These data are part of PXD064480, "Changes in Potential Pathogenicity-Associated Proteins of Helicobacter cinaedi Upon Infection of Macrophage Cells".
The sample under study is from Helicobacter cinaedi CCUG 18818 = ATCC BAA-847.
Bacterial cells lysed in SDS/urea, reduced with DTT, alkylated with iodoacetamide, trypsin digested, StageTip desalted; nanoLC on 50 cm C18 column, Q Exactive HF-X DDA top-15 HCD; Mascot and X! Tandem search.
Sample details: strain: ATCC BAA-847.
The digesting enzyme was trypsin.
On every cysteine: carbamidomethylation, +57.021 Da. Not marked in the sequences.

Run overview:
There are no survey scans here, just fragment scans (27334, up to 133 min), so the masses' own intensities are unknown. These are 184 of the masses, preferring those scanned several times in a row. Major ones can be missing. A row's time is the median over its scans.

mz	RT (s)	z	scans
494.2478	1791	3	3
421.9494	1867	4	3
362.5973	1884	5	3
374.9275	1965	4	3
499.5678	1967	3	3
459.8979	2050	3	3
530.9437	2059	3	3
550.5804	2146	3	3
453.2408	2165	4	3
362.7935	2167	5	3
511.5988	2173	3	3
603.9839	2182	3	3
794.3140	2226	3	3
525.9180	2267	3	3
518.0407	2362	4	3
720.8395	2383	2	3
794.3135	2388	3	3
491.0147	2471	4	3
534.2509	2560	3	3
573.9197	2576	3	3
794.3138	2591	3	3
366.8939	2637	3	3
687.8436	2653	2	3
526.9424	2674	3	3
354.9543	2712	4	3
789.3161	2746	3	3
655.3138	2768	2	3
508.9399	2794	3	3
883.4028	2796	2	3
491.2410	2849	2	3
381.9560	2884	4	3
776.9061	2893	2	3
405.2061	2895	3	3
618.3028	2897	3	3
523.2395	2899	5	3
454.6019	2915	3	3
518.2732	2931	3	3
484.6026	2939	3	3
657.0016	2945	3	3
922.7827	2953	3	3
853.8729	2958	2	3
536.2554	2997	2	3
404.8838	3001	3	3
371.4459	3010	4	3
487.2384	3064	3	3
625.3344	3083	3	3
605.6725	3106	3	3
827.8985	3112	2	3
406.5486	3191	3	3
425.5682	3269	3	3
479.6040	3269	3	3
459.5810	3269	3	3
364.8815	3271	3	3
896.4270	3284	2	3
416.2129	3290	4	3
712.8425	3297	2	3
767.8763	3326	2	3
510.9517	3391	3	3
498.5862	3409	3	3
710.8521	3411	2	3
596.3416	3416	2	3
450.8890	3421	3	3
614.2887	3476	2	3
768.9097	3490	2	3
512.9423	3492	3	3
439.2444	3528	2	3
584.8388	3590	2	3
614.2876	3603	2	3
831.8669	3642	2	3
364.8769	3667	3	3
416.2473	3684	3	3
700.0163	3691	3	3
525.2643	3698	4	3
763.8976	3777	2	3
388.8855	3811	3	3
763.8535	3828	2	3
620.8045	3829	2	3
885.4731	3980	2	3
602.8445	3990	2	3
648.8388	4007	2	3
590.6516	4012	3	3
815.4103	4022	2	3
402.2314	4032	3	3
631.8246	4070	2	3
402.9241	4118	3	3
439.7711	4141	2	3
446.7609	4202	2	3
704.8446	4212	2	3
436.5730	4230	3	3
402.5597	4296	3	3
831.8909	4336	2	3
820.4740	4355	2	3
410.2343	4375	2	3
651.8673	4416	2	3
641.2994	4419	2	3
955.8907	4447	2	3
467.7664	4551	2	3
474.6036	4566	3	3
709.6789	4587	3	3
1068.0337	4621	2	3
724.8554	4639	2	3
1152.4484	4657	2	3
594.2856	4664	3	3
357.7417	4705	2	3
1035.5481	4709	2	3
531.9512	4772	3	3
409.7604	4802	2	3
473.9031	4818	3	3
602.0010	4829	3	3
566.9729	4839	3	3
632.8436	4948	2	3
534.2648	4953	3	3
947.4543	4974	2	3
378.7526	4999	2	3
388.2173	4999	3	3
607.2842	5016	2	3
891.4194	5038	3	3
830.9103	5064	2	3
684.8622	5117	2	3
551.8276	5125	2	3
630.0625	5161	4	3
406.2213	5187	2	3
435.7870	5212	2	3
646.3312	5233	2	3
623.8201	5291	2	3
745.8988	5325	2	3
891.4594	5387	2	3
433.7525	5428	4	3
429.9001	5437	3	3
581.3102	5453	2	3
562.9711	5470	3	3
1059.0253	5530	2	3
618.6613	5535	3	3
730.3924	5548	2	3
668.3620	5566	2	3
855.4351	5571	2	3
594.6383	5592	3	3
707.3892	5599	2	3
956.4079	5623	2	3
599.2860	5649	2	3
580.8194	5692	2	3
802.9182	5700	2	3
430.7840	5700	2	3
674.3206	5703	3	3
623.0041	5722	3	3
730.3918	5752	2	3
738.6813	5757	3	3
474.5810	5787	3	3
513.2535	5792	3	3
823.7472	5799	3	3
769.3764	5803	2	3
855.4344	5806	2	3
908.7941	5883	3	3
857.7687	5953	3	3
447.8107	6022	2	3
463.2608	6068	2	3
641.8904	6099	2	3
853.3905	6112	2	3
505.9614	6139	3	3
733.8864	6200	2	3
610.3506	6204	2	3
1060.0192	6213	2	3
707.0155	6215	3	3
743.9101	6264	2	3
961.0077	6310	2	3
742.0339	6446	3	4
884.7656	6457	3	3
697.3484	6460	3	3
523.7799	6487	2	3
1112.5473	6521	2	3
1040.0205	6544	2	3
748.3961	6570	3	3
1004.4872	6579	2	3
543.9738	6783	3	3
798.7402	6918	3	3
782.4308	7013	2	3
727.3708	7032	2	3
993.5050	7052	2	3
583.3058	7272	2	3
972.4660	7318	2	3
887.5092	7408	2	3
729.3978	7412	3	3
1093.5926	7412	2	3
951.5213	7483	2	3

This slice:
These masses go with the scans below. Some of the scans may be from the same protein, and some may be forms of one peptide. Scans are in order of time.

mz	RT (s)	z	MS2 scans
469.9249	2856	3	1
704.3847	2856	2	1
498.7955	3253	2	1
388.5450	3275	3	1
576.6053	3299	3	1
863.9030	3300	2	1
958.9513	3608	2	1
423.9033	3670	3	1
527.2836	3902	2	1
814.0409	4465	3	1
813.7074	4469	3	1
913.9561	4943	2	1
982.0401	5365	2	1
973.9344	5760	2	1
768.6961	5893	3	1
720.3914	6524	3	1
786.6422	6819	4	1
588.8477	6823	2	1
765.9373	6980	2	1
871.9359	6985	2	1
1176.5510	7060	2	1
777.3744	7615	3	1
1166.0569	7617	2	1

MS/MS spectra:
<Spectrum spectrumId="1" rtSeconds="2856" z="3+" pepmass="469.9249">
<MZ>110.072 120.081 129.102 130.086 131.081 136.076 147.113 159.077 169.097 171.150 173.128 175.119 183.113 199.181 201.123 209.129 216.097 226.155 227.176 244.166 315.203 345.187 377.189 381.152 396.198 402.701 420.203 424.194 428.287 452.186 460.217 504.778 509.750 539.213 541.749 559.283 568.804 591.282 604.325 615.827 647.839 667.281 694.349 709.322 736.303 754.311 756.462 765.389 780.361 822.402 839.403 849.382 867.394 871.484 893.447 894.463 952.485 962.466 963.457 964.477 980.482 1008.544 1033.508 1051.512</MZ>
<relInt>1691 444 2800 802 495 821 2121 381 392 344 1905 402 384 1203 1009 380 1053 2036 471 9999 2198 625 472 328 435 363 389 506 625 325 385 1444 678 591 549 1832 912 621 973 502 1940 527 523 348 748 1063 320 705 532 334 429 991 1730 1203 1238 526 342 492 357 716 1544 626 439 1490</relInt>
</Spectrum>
What each peak is:
147.113 y1 +K
244.166 y2 +P
315.203 y3 +A
428.287 y4 +L
756.462 y7 +NTL
871.484 y8 +D
1008.544 y9 +H
504.778 y9^2
568.804 y11^2 +GA
604.325 y12^2 +A
647.839 y13^2 +S
201.123 b2 +IS
867.394 b9
980.482 b10 +L
129.102 y1-H2O
130.086 y1-NH3
226.155 y2-H2O
183.113 b2-H2O
849.382 b9-H2O
962.466 b10-H2O
963.457 b10-NH3
173.128 a2
839.403 a9
952.485 a10
131.081 int(SA-CO)
159.077 int(SA)
169.097 int(AP)
199.181 int(LL-CO)
216.097 int(NT)
227.176 int(LL)
381.152 int(GAHD)
110.072 imm(H)
Top candidate: ISAGAHDNTLLAPK (99%)
Source protein: Radical SAM domain-containing protein (HCBAA847_1715, A0AAI8MNF9)

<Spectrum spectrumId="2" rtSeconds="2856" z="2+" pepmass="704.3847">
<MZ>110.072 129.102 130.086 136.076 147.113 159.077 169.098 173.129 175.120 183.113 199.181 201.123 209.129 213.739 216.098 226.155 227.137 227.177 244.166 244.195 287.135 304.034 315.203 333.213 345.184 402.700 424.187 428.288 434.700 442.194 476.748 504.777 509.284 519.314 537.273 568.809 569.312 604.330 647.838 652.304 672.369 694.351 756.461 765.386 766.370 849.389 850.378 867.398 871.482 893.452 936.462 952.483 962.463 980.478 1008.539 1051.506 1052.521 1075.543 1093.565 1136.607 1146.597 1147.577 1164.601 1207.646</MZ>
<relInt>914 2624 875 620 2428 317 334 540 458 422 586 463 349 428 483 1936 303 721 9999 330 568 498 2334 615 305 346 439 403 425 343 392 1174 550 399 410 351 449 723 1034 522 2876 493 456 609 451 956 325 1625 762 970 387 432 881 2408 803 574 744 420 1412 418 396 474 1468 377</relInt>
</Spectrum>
The same neutral mass as scan 1, at another charge and at about the same time. Shared peaks include that scan's y4, y7, y8, y9, y9^2, y11^2, y12^2 and y13^2.
What each peak is:
147.113 y1 +K
244.166 y2 +P
315.203 y3 +A
428.288 y4 +L
756.461 y7 +NTL
871.482 y8 +D
1008.539 y9 +H
504.777 y9^2
1136.607 y11 +GA
568.809 y11^2
1207.646 y12 +A
604.330 y12^2
647.838 y13^2 +S
201.123 b2 +IS
537.273 b6
652.304 b7 +D
867.398 b9 +NT
980.478 b10 +L
1093.565 b11 +L
1164.601 b12 +A
129.102 y1-H2O
130.086 y1-NH3
226.155 y2-H2O
227.137 y2-NH3
183.113 b2-H2O
849.389 b9-H2O
850.378 b9-NH3
962.463 b10-H2O
1075.543 b11-H2O
1146.597 b12-H2O
1147.577 b12-NH3
173.129 a2
509.284 a6
952.483 a10
159.077 int(SA)
169.098 int(AP)
199.181 int(LL-CO)
216.098 int(NT)
227.177 int(LL)
287.135 int(SAGA)
110.072 imm(H)
569.312 y11^2 iso1
Top candidate: ISAGAHDNTLLAPK (99%)
Source protein: Radical SAM domain-containing protein (HCBAA847_1715, A0AAI8MNF9)

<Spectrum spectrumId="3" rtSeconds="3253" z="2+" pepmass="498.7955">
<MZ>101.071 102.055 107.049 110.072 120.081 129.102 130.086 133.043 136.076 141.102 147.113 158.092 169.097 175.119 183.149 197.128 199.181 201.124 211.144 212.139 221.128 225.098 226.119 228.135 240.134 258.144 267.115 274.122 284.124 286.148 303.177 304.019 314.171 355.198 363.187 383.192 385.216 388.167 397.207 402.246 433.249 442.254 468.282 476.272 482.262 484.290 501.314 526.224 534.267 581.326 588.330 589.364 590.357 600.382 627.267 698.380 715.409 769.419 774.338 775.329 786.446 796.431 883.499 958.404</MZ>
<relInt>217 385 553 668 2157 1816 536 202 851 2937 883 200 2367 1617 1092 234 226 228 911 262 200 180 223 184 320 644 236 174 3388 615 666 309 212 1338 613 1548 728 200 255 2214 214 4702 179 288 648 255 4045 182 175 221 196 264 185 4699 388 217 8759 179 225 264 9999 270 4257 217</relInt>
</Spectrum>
What each peak is:
175.119 y1 +R
303.177 y2 +Q
402.246 y3 +V
501.314 y4 +V
600.382 y5 +V
715.409 y6 +D
786.446 y7 +A
883.499 y8 +P
442.254 y8^2
211.144 b2 +IP
397.207 b4 +AD
158.092 y1-NH3
286.148 y2-NH3
385.216 y3-NH3
484.290 y4-NH3
698.380 y6-NH3
769.419 y7-NH3
433.249 y8-H2O^2
183.149 a2
141.102 int(PA-CO)
169.097 int(PA)
228.135 int(VQ)
284.124 int(PAD)
314.171 int(DVV)
383.192 int(PADV)
482.262 int(PADVV)
581.326 int(PADVVV)
101.071 imm(Q)
Top candidate: IPADVVVQR (99%)
Source protein: Radical SAM domain-containing protein (HCBAA847_1715, A0AAI8MNF9)

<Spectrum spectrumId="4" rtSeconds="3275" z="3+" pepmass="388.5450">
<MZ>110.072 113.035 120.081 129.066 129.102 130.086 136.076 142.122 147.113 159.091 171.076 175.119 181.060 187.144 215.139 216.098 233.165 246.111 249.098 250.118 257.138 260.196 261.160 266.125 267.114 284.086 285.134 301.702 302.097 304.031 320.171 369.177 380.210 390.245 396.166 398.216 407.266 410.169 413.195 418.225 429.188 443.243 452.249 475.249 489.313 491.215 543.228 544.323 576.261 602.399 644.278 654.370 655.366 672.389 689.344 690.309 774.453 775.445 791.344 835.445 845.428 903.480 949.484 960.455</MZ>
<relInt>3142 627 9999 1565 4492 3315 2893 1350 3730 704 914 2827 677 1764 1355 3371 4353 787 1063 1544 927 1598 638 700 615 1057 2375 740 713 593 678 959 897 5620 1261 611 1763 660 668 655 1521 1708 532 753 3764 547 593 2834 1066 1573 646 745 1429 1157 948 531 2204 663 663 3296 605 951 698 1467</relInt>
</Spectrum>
What each peak is:
147.113 y1 +K
260.196 y2 +L
407.266 y3 +F
544.323 y4 +H
672.389 y5 +Q
835.445 y6 +Y
418.225 y6^2
949.484 y7 +N
475.249 y7^2
215.139 b2 +IT
129.102 y1-H2O
130.086 y1-NH3
187.144 a2
216.098 int(TN)
233.165 int(FL-CO)
257.138 int(HF-CO)
261.160 int(FL)
266.125 int(QH)
285.134 int(HF)
398.216 int(HFL)
413.195 int(QHF)
429.188 int(YQH)
543.228 int(NYQH)
110.072 imm(H)
120.081 imm(F)
136.076 imm(Y)
Top candidate: ITNYQHFLK (99%)
Source protein: Methyltransferase (HCBAA847_0741, A0AAI8QGQ4)

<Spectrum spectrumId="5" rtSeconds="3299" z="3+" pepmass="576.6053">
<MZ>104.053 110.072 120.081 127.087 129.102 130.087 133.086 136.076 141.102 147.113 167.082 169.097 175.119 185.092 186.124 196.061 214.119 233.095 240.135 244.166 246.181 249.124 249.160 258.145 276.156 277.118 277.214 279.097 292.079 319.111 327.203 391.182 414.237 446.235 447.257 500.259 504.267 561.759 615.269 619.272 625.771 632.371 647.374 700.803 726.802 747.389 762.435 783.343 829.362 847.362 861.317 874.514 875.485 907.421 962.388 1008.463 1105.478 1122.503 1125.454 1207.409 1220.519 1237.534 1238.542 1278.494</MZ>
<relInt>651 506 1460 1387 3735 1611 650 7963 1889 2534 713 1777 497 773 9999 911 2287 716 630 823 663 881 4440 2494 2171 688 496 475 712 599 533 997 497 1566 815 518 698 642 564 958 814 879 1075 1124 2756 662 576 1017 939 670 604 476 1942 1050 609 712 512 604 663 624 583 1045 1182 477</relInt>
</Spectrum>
What each peak is:
147.113 y1 +K
276.156 y2 +E
391.182 y3 +D
504.267 y4 +L
747.389 y6 +DK
907.421 y7 +C
1008.463 y8 +T
1122.503 y9 +N
561.759 y9^2
1237.534 y10 +D
619.272 y10^2
700.803 y11^2 +Y
214.119 b2 +NV
327.203 b3 +L
129.102 y1-H2O
130.087 y1-NH3
258.145 y2-H2O
1105.478 y9-NH3
1220.519 y10-NH3
186.124 a2
279.097 int(YD)
136.076 imm(Y)
1238.542 y10 iso1
Top candidate: NVLYDNTCDKLDEK via the M+1 peak (99%)
Source protein: Methyltransferase (HCBAA847_0741, A0AAI8QGQ4)

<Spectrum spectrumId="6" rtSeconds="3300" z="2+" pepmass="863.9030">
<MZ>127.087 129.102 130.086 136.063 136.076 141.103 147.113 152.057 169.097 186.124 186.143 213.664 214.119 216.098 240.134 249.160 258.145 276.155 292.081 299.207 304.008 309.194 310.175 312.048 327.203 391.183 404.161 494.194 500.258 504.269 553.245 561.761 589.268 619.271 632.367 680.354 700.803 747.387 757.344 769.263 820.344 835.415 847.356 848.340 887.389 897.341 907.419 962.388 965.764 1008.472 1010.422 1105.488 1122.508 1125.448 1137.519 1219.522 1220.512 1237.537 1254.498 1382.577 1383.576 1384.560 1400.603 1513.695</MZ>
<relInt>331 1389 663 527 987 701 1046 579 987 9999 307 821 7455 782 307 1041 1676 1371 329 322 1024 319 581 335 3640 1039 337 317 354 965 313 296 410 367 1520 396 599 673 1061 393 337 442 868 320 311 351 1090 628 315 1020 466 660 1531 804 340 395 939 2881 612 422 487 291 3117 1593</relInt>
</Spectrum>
What each peak is:
147.113 y1 +K
276.155 y2 +E
391.183 y3 +D
504.269 y4 +L
632.367 y5 +K
747.387 y6 +D
907.419 y7 +C
1008.472 y8 +T
1122.508 y9 +N
561.761 y9^2
1237.537 y10 +D
619.271 y10^2
1400.603 y11 +Y
700.803 y11^2
1513.695 y12 +L
757.344 y12^2
214.119 b2 +NV
327.203 b3 +L
129.102 y1-H2O
130.086 y1-NH3
258.145 y2-H2O
1105.488 y9-NH3
553.245 y9-NH3^2
1219.522 y10-H2O
1220.512 y10-NH3
1382.577 y11-H2O
1383.576 y11-NH3
309.194 b3-H2O
310.175 b3-NH3
186.124 a2
299.207 a3
216.098 int(NT)
404.161 int(CDK)
136.076 imm(Y)
Top candidate: NVLYDNTCDKLDEK (99%)
Source protein: Methyltransferase (HCBAA847_0741, A0AAI8QGQ4)

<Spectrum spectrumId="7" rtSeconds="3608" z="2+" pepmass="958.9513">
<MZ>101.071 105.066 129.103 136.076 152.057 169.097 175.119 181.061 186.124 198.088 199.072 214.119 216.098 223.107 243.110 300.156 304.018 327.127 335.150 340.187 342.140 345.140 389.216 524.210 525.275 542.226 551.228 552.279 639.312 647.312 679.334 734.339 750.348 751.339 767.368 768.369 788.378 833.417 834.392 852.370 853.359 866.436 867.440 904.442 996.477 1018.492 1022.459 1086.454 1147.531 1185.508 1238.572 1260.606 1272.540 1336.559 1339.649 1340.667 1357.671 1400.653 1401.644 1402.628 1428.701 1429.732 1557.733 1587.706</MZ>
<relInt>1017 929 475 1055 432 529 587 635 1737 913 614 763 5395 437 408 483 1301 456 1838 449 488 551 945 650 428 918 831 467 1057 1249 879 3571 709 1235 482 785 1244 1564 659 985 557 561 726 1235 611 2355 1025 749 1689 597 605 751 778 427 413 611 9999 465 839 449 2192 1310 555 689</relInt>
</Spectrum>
What each peak is:
175.119 y1 +R
647.312 y6
734.339 y7 +S
833.417 y8 +V
904.442 y9 +A
1018.492 y10 +N
1147.531 y11 +E
1260.606 y12 +L
1357.671 y13 +P
679.334 y13^2
1428.701 y14 +A
1557.733 y15 +E
1339.649 y13-H2O
1340.667 y13-NH3
342.140 b4-H2O
542.226 b6-H2O
169.097 int(AP)
198.088 int(SQ-H2O)
216.098 int(SQ)
327.127 int(QSE-H2O)
340.187 int(PLE)
345.140 int(QSE)
101.071 imm(Q)
Top candidate: GSQSEAPLENAVSGSEQAR (99%)
Source protein: Translocator protein, LysE family (HCBAA847_2315, A0AAI8MPJ6)

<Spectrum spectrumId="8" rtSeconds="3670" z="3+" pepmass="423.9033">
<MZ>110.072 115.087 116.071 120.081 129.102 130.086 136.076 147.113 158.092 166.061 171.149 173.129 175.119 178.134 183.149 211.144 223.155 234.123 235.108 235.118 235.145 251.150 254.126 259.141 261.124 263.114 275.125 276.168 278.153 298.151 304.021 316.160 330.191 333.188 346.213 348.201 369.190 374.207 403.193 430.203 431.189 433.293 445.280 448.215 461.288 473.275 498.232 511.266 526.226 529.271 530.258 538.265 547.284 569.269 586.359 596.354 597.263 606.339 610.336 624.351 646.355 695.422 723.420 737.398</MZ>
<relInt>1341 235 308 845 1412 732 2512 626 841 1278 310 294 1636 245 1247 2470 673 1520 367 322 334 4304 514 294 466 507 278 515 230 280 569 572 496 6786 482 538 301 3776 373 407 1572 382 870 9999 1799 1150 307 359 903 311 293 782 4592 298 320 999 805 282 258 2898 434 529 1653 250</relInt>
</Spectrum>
What each peak is:
175.119 y1 +R
276.168 y2 +T
333.188 y3 +G
448.215 y4 +N(+0.98)
547.284 y5 +V
646.355 y6 +V
251.150 b2 +IH
348.201 b3 +P
461.288 b4 +L
624.351 b5 +Y
723.420 b6 +V
158.092 y1-NH3
259.141 y2-NH3
316.160 y3-NH3
430.203 y4-H2O
431.189 y4-NH3
529.271 y5-H2O
530.258 y5-NH3
330.191 b3-H2O
606.339 b5-H2O
223.155 a2
433.293 a4
596.354 a5
695.422 a6
183.149 int(PL-CO)
211.144 int(PL)
235.118 int(HP)
374.207 int(PLY)
473.275 int(PLYV)
511.266 int(HPLY)
110.072 imm(H)
136.076 imm(Y)
Top candidate: IHPLYVVN(+0.98)GTR (99%)
Source protein: Radical SAM domain-containing protein (HCBAA847_1715, A0AAI8MNF9)

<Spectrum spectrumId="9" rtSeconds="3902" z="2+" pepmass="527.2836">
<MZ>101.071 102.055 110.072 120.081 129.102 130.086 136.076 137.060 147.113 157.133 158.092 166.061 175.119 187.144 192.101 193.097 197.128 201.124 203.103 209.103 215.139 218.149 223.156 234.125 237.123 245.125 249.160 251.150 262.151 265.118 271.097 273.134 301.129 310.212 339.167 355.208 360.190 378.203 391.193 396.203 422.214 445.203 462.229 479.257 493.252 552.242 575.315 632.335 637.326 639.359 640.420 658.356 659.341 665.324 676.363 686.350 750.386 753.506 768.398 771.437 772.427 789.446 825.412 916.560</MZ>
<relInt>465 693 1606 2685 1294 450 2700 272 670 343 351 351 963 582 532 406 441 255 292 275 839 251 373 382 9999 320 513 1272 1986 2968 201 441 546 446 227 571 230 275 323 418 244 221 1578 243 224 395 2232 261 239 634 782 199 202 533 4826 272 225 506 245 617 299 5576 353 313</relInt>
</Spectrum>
What each peak is:
175.119 y1 +R
262.151 y2 +S
391.193 y3 +E
462.229 y4 +A
575.315 y5 +L
676.363 y6 +T
789.446 y7 +L
265.118 b2 +TY
378.203 b3 +L
158.092 y1-NH3
245.125 y2-NH3
445.203 y4-NH3
658.356 y6-H2O
659.341 y6-NH3
771.437 y7-H2O
772.427 y7-NH3
360.190 b3-H2O
237.123 a2
187.144 int(LT-CO)
197.128 int(LT-H2O)
215.139 int(LT)
102.055 imm(E)
136.076 imm(Y)
Top candidate: TYLTLAESR (99%)
Source protein: Methyltransferase (HCBAA847_0741, A0AAI8QGQ4)

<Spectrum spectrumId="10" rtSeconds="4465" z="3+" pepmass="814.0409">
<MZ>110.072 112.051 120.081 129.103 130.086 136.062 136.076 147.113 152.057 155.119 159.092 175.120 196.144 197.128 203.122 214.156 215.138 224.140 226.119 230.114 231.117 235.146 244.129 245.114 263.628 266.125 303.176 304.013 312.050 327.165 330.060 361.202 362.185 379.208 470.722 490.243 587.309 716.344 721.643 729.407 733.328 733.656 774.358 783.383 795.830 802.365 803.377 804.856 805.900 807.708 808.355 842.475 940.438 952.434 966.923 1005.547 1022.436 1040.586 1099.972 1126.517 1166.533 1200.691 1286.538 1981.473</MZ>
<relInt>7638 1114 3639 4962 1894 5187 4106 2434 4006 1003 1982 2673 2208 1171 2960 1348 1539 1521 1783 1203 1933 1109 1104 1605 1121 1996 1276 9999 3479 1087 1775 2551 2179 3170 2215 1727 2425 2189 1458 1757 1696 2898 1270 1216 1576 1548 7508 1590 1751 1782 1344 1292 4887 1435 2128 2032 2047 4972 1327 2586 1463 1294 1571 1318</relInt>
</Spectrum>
What each peak is:
175.120 y1 +R
303.176 y2 +Q
587.309 y4 +FH
716.344 y5 +E
803.377 y6 +S
940.438 y7 +H
470.722 y7^2
1126.517 y8 +W
1286.538 y9 +C
966.923 y14^2
733.328 y16^3 +HQ
379.208 b3 +QLH
1022.436 y15-NH3^2
224.140 b2-H2O
361.202 b3-H2O
362.185 b3-NH3
490.243 b4-NH3
214.156 a2
807.708 precursor-H2O^3
110.072 imm(H)
120.081 imm(F)
159.092 imm(W)
733.656 y16^3 iso1
Top candidate: QLHQLEEQFCWHSEFHQR via the M+1 peak (98%)
Source protein: Radical SAM domain-containing protein (HCBAA847_1715, A0AAI8MNF9)

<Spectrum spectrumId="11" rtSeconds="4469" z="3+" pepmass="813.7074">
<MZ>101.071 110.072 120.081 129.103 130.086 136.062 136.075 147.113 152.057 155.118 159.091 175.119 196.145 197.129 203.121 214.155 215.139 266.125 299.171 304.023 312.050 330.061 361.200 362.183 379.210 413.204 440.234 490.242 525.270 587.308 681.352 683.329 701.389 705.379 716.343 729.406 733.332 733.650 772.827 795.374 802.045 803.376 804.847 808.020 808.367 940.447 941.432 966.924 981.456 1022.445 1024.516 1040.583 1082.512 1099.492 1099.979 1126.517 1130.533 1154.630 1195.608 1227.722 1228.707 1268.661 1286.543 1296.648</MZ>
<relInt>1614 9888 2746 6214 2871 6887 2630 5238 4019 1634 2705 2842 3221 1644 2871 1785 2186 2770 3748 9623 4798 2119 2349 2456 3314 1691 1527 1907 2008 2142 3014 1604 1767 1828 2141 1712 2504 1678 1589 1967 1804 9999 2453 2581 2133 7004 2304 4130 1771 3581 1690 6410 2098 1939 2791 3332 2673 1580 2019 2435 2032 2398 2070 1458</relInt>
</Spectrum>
What each peak is:
175.119 y1 +R
440.234 y3 +HQ
587.308 y4 +F
716.343 y5 +E
803.376 y6 +S
940.447 y7 +H
1126.517 y8 +W
1286.543 y9 +C
966.924 y14^2
1099.492 y16^2 +HQ
379.210 b3 +QLH
772.827 y11-NH3^2
1022.445 y15-NH3^2
361.200 b3-H2O
362.183 b3-NH3
490.242 b4-NH3
101.071 a1
214.155 a2
808.020 precursor-NH3^3
110.072 imm(H)
120.081 imm(F)
159.091 imm(W)
Top candidate: QLHQLEEQFCWHSEFHQR (99%)
Source protein: Radical SAM domain-containing protein (HCBAA847_1715, A0AAI8MNF9)

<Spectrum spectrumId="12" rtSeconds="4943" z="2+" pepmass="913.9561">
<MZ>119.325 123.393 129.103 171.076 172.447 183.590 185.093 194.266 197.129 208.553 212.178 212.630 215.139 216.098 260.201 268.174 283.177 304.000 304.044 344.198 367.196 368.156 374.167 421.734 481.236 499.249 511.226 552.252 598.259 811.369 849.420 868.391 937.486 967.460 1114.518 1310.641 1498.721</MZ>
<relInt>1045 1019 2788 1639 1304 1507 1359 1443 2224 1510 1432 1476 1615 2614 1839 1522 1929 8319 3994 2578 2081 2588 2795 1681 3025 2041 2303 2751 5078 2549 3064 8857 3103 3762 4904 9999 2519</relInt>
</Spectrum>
What each peak is: -
Top candidate: no reliable match

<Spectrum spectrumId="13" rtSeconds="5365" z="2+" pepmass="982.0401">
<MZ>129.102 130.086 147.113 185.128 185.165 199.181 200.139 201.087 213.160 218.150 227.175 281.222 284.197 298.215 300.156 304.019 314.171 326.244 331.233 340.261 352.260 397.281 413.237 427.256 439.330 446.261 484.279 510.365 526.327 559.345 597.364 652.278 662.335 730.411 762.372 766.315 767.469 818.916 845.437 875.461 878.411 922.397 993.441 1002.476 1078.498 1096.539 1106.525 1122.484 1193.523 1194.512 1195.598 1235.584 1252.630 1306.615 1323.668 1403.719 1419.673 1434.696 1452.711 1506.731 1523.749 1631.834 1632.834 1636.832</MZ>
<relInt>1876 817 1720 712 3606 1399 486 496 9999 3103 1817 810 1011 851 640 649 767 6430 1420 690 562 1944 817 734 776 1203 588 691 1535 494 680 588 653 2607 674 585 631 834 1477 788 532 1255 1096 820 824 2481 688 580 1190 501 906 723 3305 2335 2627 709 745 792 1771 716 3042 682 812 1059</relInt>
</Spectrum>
What each peak is: -
Top candidate: unidentified

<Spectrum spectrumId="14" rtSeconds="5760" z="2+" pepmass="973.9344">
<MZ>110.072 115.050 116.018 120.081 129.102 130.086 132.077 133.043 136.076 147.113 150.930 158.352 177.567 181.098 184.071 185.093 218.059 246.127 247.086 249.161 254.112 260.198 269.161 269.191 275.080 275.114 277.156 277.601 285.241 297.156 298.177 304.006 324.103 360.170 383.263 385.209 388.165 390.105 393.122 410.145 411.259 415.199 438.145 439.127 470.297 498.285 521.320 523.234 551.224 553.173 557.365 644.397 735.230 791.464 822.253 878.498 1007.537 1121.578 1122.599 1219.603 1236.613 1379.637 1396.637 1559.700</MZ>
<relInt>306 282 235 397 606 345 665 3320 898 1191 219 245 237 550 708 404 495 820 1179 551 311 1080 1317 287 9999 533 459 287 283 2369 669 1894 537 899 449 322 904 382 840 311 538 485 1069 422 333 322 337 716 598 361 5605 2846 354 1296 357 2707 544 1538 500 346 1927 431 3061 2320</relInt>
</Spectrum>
What each peak is:
147.113 y1 +K
260.198 y2 +I
557.365 y5 +PSL
644.397 y6 +S
791.464 y7 +F
878.498 y8 +S
1007.537 y9 +E
1121.578 y10 +N
1236.613 y11 +D
1396.637 y12 +C
1559.700 y13 +Y
115.050 b2 +GG
275.080 b3 +C
388.165 b4 +I
551.224 b5 +Y
129.102 y1-H2O
130.086 y1-NH3
247.086 a3
360.170 a4
523.234 a5
185.093 int(SP)
218.059 int(GC)
249.161 int(IY-CO)
277.156 int(IY)
298.177 int(PSL)
324.103 int(YC)
385.209 int(SPSL)
390.105 int(CDN)
411.259 int(PSLI)
439.127 int(YCD)
553.173 int(YCDN)
120.081 imm(F)
133.043 imm(C(cam))
136.076 imm(Y)
Top candidate: GGCIYCDNESFSPSLIK (99%)
Source protein: Radical SAM domain-containing protein (HCBAA847_1715, A0AAI8MNF9)

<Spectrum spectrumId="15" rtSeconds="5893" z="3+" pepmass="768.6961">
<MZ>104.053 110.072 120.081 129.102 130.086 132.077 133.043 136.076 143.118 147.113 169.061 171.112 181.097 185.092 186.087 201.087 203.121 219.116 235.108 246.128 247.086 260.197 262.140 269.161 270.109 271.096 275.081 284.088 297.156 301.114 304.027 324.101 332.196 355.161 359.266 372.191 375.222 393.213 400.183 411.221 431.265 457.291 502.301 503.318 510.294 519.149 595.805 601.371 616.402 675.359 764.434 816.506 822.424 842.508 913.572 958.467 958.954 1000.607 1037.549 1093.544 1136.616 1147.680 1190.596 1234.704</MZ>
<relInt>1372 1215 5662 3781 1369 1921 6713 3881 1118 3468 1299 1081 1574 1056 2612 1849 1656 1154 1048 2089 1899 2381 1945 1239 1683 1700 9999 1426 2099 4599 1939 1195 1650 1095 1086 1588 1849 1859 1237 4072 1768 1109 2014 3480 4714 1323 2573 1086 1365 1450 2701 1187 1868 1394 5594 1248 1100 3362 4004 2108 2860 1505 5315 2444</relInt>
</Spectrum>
What each peak is:
147.113 y1 +K
262.140 y2 +D
375.222 y3 +L
503.318 y4 +K
616.402 y5 +I
913.572 y8 +PSL
457.291 y8^2
1000.607 y9 +S
1147.680 y10 +F
1234.704 y11 +S
958.467 y16^2
275.081 b3 +GGC
129.102 y1-H2O
130.086 y1-NH3
247.086 a3
519.149 int(CDNE)
120.081 imm(F)
133.043 imm(C(cam))
136.076 imm(Y)
Top candidate: GGCIYCDNESFSPSLIKLDK via the M+1 peak (99%)
Source protein: Radical SAM domain-containing protein (HCBAA847_1715, A0AAI8MNF9)

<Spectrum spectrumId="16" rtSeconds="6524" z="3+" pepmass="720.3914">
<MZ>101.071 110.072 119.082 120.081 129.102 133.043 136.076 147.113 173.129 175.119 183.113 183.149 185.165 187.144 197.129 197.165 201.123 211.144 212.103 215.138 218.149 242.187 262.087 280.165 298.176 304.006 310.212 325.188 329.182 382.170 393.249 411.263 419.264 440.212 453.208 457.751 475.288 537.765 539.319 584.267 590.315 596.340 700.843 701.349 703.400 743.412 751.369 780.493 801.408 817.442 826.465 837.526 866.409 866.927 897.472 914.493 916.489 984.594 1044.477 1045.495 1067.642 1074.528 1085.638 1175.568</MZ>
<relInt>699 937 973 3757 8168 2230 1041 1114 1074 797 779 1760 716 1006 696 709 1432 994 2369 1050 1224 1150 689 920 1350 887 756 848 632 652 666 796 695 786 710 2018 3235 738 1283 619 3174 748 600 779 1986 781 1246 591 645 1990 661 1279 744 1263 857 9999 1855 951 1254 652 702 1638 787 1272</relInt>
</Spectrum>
What each peak is:
147.113 y1 +K
218.149 y2 +A
475.288 y5 +GSL
590.315 y6 +D
703.400 y7 +I
817.442 y8 +N
914.493 y9 +P
457.751 y9^2
1074.528 y10 +C
537.765 y10^2
1175.568 y11 +T
242.187 b2 +KI
780.493 b7
837.526 b8 +G
419.264 b8^2
984.594 b9 +F
1085.638 b10 +T
129.102 y1-H2O
201.123 y2-NH3
897.472 y9-NH3
183.149 int(IP-CO)
211.144 int(IP)
212.103 int(PN)
262.087 int(TC)
280.165 int(PIS-H2O)
298.176 int(PIS)
325.188 int(PNI)
329.182 int(SLQ)
411.263 int(IPIS)
440.212 int(PNID)
539.319 int(PISLQ)
584.267 int(PNIDGS)
596.340 int(PISLQG)
101.071 imm(Q)
120.081 imm(F)
133.043 imm(C(cam))
Top candidate: KIPISLQGFTCPNIDGSLAK (99%)
Source protein: Radical SAM domain-containing protein (HCBAA847_1715, A0AAI8MNF9)

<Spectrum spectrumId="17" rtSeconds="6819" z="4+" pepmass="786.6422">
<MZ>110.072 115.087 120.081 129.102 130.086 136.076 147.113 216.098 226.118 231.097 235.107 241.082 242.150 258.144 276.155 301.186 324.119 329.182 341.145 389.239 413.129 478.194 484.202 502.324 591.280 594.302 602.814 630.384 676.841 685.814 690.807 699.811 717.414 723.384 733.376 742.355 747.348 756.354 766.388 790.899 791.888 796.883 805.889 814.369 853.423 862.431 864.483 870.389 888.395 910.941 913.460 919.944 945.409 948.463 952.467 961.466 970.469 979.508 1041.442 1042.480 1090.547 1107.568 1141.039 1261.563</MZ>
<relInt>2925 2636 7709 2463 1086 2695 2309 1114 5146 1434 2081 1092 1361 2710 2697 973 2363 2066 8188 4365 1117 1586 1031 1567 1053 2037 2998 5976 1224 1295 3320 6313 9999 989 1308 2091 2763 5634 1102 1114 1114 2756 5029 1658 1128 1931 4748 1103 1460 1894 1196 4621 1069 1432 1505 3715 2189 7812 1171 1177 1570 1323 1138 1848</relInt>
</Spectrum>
What each peak is: -
Top candidate: unknown

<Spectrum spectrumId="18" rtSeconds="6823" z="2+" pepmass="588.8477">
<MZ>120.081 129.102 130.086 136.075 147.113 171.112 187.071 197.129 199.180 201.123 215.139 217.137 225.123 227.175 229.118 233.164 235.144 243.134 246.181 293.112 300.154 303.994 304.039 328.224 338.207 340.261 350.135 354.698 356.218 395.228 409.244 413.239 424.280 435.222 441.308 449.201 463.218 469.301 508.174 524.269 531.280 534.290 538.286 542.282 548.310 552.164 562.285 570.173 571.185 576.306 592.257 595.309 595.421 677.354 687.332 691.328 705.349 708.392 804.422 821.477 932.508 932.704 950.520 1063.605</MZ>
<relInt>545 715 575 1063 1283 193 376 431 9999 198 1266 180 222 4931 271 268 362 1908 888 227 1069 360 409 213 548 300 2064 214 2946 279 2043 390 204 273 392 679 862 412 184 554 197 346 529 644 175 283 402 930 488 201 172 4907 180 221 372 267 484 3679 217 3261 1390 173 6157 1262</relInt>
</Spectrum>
What each peak is:
147.113 y1 +K
246.181 y2 +V
409.244 y3 +Y
538.286 y4 +E
595.309 y5 +G
708.392 y6 +L
354.698 y6^2
821.477 y7 +L
950.520 y8 +E
1063.605 y9 +L
227.175 b2 +LL
356.218 b3 +E
469.301 b4 +L
129.102 y1-H2O
130.086 y1-NH3
932.508 y8-H2O
338.207 b3-H2O
199.180 a2
328.224 a3
441.308 a4
171.112 int(LG)
187.071 int(GE)
215.139 int(LE-CO)
225.123 int(LE-H2O)
243.134 int(LE)
293.112 int(EY)
300.154 int(LGE)
350.135 int(GEY)
413.239 int(ELLG)
449.201 int(GEYV)
463.218 int(LGEY)
136.075 imm(Y)
Top candidate: LLELLGEYVK (99%)
Source protein: Radical SAM domain-containing protein (HCBAA847_1715, A0AAI8MNF9)

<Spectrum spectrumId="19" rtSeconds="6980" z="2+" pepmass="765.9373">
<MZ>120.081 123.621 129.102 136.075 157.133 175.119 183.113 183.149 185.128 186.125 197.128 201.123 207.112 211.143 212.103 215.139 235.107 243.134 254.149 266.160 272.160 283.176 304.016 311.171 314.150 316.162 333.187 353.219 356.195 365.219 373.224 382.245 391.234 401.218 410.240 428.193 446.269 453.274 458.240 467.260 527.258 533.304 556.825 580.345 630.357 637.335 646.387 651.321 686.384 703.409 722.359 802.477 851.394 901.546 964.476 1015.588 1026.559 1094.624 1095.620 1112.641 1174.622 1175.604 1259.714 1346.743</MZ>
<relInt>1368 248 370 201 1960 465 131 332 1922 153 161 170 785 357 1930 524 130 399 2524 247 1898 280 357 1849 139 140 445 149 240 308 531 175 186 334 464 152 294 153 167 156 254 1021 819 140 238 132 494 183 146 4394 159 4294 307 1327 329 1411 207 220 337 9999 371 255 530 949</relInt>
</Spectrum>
What each peak is:
175.119 y1 +R
333.187 y3 +GT
446.269 y4 +I
533.304 y5 +S
646.387 y6 +L
703.409 y7 +G
802.477 y8 +V
901.546 y9 +V
1015.588 y10 +N
1112.641 y11 +P
556.825 y11^2
1259.714 y12 +F
630.357 y12^2
1346.743 y13 +S
185.128 b2 +AL
272.160 b3 +S
316.162 y3-NH3
686.384 y7-NH3
1094.624 y11-H2O
1095.620 y11-NH3
254.149 b3-H2O
401.218 b4-H2O
157.133 a2
183.113 int(LS-H2O)
201.123 int(LS)
207.112 int(SF-CO)
212.103 int(PN)
235.107 int(SF)
311.171 int(PNV)
410.240 int(PNVV)
458.240 int(FPNV)
467.260 int(PNVVG)
580.345 int(PNVVGL)
120.081 imm(F)
Top candidate: ALSFPNVVGLSIGTR (99%)
Source protein: Radical SAM domain-containing protein (HCBAA847_1715, A0AAI8MNF9)

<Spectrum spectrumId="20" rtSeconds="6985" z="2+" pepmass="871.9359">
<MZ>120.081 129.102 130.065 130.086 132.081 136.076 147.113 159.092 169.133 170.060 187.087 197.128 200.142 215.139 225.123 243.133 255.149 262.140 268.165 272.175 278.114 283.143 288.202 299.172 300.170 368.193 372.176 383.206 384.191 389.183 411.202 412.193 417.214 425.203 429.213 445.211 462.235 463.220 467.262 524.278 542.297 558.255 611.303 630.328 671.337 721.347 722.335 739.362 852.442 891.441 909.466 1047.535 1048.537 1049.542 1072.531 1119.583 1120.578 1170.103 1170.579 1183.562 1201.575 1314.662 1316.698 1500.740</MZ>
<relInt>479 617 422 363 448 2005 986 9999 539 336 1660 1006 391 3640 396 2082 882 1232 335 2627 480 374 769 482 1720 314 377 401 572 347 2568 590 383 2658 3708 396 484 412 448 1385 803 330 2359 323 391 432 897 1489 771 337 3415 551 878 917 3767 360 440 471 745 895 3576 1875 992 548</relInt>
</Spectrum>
What each peak is:
147.113 y1 +K
262.140 y2 +D
425.203 y3 +Y
611.303 y5 +SV
739.362 y6 +Q
852.442 y7 +I
909.466 y8 +G
1072.531 y9 +Y
1201.575 y10 +E
1314.662 y11 +L
1500.740 y12 +W
243.133 b2 +EI
429.213 b3 +W
542.297 b4 +L
671.337 b5 +E
129.102 y1-H2O
130.086 y1-NH3
721.347 y6-H2O
722.335 y6-NH3
1183.562 y10-H2O
225.123 b2-H2O
411.202 b3-H2O
215.139 a2
272.175 int(IW-CO)
299.172 int(GIQ)
300.170 int(IW)
462.235 int(YGIQ)
463.220 int(LEYG)
136.076 imm(Y)
159.092 imm(W)
Top candidate: EIWLEYGIQSVYDK (99%)
Source protein: Radical SAM domain-containing protein (HCBAA847_1715, A0AAI8MNF9)

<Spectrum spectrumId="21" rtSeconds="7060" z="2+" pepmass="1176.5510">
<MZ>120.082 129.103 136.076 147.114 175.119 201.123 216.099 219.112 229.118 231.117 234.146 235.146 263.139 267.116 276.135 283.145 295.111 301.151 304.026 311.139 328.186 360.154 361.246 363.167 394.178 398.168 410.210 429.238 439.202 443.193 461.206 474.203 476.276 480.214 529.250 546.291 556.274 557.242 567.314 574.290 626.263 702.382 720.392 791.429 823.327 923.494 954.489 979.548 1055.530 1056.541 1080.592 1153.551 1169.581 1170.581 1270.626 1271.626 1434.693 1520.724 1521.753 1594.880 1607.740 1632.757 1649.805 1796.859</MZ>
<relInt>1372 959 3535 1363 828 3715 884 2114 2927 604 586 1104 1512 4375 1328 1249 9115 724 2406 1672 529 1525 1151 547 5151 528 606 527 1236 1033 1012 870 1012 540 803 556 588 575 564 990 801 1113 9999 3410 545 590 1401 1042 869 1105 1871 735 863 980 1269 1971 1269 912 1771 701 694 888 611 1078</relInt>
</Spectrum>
What each peak is:
147.114 y1 +K
361.246 y3 +TL
476.276 y4 +D
720.392 y6 +PF
791.429 y7 +A
954.489 y8 +Y
1055.530 y9 +T
1169.581 y10 +N
1270.626 y11 +T
1520.724 y13 +SY
295.111 b2 +YM
394.178 b3 +V
557.242 b4 +Y
129.103 y1-H2O
702.382 y6-H2O
267.116 a2
529.250 a4
216.099 int(QS)
231.117 int(MV)
235.146 int(VY-CO)
263.139 int(VY)
276.135 int(FQ)
283.145 int(YF-CO)
311.139 int(YF)
360.154 int(PFD)
363.167 int(FQS)
461.206 int(PFDT)
574.290 int(PFDTL)
120.082 imm(F)
136.076 imm(Y)
1056.541 y9 iso1
1170.581 y10 iso1
1271.626 y11 iso1
Top candidate: YMVYFQSYTNTYAPFDTLK (99%)
Source protein: Radical SAM domain-containing protein (HCBAA847_1715, A0AAI8MNF9)

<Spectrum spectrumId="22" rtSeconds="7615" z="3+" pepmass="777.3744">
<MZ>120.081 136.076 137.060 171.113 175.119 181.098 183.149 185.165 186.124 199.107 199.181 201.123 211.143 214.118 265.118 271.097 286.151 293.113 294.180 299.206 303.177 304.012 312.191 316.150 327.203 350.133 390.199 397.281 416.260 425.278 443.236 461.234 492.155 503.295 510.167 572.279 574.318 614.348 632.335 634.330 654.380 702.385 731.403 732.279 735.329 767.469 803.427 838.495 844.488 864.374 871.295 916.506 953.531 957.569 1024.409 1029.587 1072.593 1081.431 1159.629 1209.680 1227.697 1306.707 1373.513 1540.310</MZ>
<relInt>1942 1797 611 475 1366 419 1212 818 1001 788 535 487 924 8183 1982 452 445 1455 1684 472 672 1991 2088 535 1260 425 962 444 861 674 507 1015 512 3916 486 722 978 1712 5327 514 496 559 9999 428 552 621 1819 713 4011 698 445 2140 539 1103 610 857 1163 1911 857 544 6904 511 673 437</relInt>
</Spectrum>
What each peak is:
175.119 y1 +R
303.177 y2 +Q
416.260 y3 +L
503.295 y4 +S
632.335 y5 +E
731.403 y6 +V
844.488 y7 +I
957.569 y8 +L
1072.593 y9 +D
1159.629 y10 +S
1306.707 y11 +F
293.113 b2 +YE
735.329 b6
864.374 b7 +E
1024.409 b8 +C
286.151 y2-NH3
265.118 a2
183.149 int(PI-CO)
201.123 int(SL)
211.143 int(PI)
294.180 int(PIT-H2O)
312.191 int(PIT)
316.150 int(SDL)
350.133 int(FSD)
510.167 int(CFSD)
120.081 imm(F)
136.076 imm(Y)
Top candidate: YEPITMECFSDLIVESLQR (99%)
Source protein: Radical SAM domain-containing protein (HCBAA847_1715, A0AAI8MNF9)

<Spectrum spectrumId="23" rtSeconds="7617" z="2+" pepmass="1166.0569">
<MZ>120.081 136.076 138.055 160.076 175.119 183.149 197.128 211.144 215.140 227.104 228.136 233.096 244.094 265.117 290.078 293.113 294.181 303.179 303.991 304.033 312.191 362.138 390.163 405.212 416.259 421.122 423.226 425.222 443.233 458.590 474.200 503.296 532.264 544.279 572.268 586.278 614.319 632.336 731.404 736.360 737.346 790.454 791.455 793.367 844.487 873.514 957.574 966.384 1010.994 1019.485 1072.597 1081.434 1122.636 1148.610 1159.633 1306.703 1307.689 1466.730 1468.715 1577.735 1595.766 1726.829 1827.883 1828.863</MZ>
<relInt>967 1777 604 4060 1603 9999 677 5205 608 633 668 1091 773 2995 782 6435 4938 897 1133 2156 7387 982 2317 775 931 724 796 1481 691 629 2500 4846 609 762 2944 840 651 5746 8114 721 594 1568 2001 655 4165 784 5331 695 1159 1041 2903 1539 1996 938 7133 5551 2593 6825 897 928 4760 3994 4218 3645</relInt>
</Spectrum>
What each peak is:
175.119 y1 +R
303.179 y2 +Q
416.259 y3 +L
503.296 y4 +S
632.336 y5 +E
731.404 y6 +V
844.487 y7 +I
957.574 y8 +L
1072.597 y9 +D
1159.633 y10 +S
1306.703 y11 +F
1466.730 y12 +C
1595.766 y13 +E
1726.829 y14 +M
1827.883 y15 +T
293.113 b2 +YE
390.163 b3 +P
614.319 y5-H2O
1010.994 y17-NH3^2
586.278 b5-H2O
265.117 a2
183.149 int(PI-CO)
197.128 int(IT-H2O)
211.144 int(PI)
215.140 int(IT)
227.104 int(EP)
233.096 int(TM)
290.078 int(EC)
294.181 int(PIT-H2O)
312.191 int(PIT)
362.138 int(TME)
421.122 int(MEC)
443.233 int(PITM)
120.081 imm(F)
136.076 imm(Y)
Top candidate: YEPITMECFSDLIVESLQR via the M+1 peak (99%)
Source protein: Radical SAM domain-containing protein (HCBAA847_1715, A0AAI8MNF9)

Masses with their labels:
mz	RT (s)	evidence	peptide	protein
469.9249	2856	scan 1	ISAGAHDNTLLAPK	Radical SAM domain-containing protein (A0AAI8MNF9)
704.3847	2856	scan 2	ISAGAHDNTLLAPK	Radical SAM domain-containing protein (A0AAI8MNF9)
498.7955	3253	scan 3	IPADVVVQR	Radical SAM domain-containing protein (A0AAI8MNF9)
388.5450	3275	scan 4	ITNYQHFLK	Methyltransferase (A0AAI8QGQ4)
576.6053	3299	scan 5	NVLYDNTCDKLDEK via the M+1 peak	Methyltransferase (A0AAI8QGQ4)
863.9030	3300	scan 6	NVLYDNTCDKLDEK	Methyltransferase (A0AAI8QGQ4)
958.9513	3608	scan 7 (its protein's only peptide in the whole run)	GSQSEAPLENAVSGSEQAR	Translocator protein, LysE family (A0AAI8MPJ6) (rests on one peptide)
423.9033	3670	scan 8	IHPLYVVN(+0.98)GTR	Radical SAM domain-containing protein (A0AAI8MNF9)
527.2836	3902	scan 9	TYLTLAESR	Methyltransferase (A0AAI8QGQ4)
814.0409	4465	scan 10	QLHQLEEQFCWHSEFHQR via the M+1 peak	Radical SAM domain-containing protein (A0AAI8MNF9)
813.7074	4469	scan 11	QLHQLEEQFCWHSEFHQR	Radical SAM domain-containing protein (A0AAI8MNF9)
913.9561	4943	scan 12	unknown	-
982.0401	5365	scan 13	unknown	-
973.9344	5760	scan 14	GGCIYCDNESFSPSLIK	Radical SAM domain-containing protein (A0AAI8MNF9)
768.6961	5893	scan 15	GGCIYCDNESFSPSLIKLDK via the M+1 peak	Radical SAM domain-containing protein (A0AAI8MNF9)
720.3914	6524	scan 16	KIPISLQGFTCPNIDGSLAK	Radical SAM domain-containing protein (A0AAI8MNF9)
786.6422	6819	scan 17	unknown	-
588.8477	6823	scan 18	LLELLGEYVK	Radical SAM domain-containing protein (A0AAI8MNF9)
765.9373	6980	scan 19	ALSFPNVVGLSIGTR	Radical SAM domain-containing protein (A0AAI8MNF9)
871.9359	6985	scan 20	EIWLEYGIQSVYDK	Radical SAM domain-containing protein (A0AAI8MNF9)
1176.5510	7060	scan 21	YMVYFQSYTNTYAPFDTLK	Radical SAM domain-containing protein (A0AAI8MNF9)
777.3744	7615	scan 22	YEPITMECFSDLIVESLQR	Radical SAM domain-containing protein (A0AAI8MNF9)
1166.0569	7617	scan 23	YEPITMECFSDLIVESLQR via the M+1 peak	Radical SAM domain-containing protein (A0AAI8MNF9)

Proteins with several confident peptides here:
- Scans 1, 2, 3, 8, 10, 11, 14, 15, 16, 18, 19, 20, 21, 22 and 23: 12 peptides of Radical SAM domain-containing protein (HCBAA847_1715, A0AAI8MNF9). These scans cover residues 21-60, 79-96, 103-121, 127-141, 149-158, 162-175, 236-246 and 256-297 of its 320 residues.
- Scans 4, 5, 6 and 9: 3 peptides of Methyltransferase (HCBAA847_0741, A0AAI8QGQ4). These scans cover residues 41-54 and 220-237 of its 274 residues.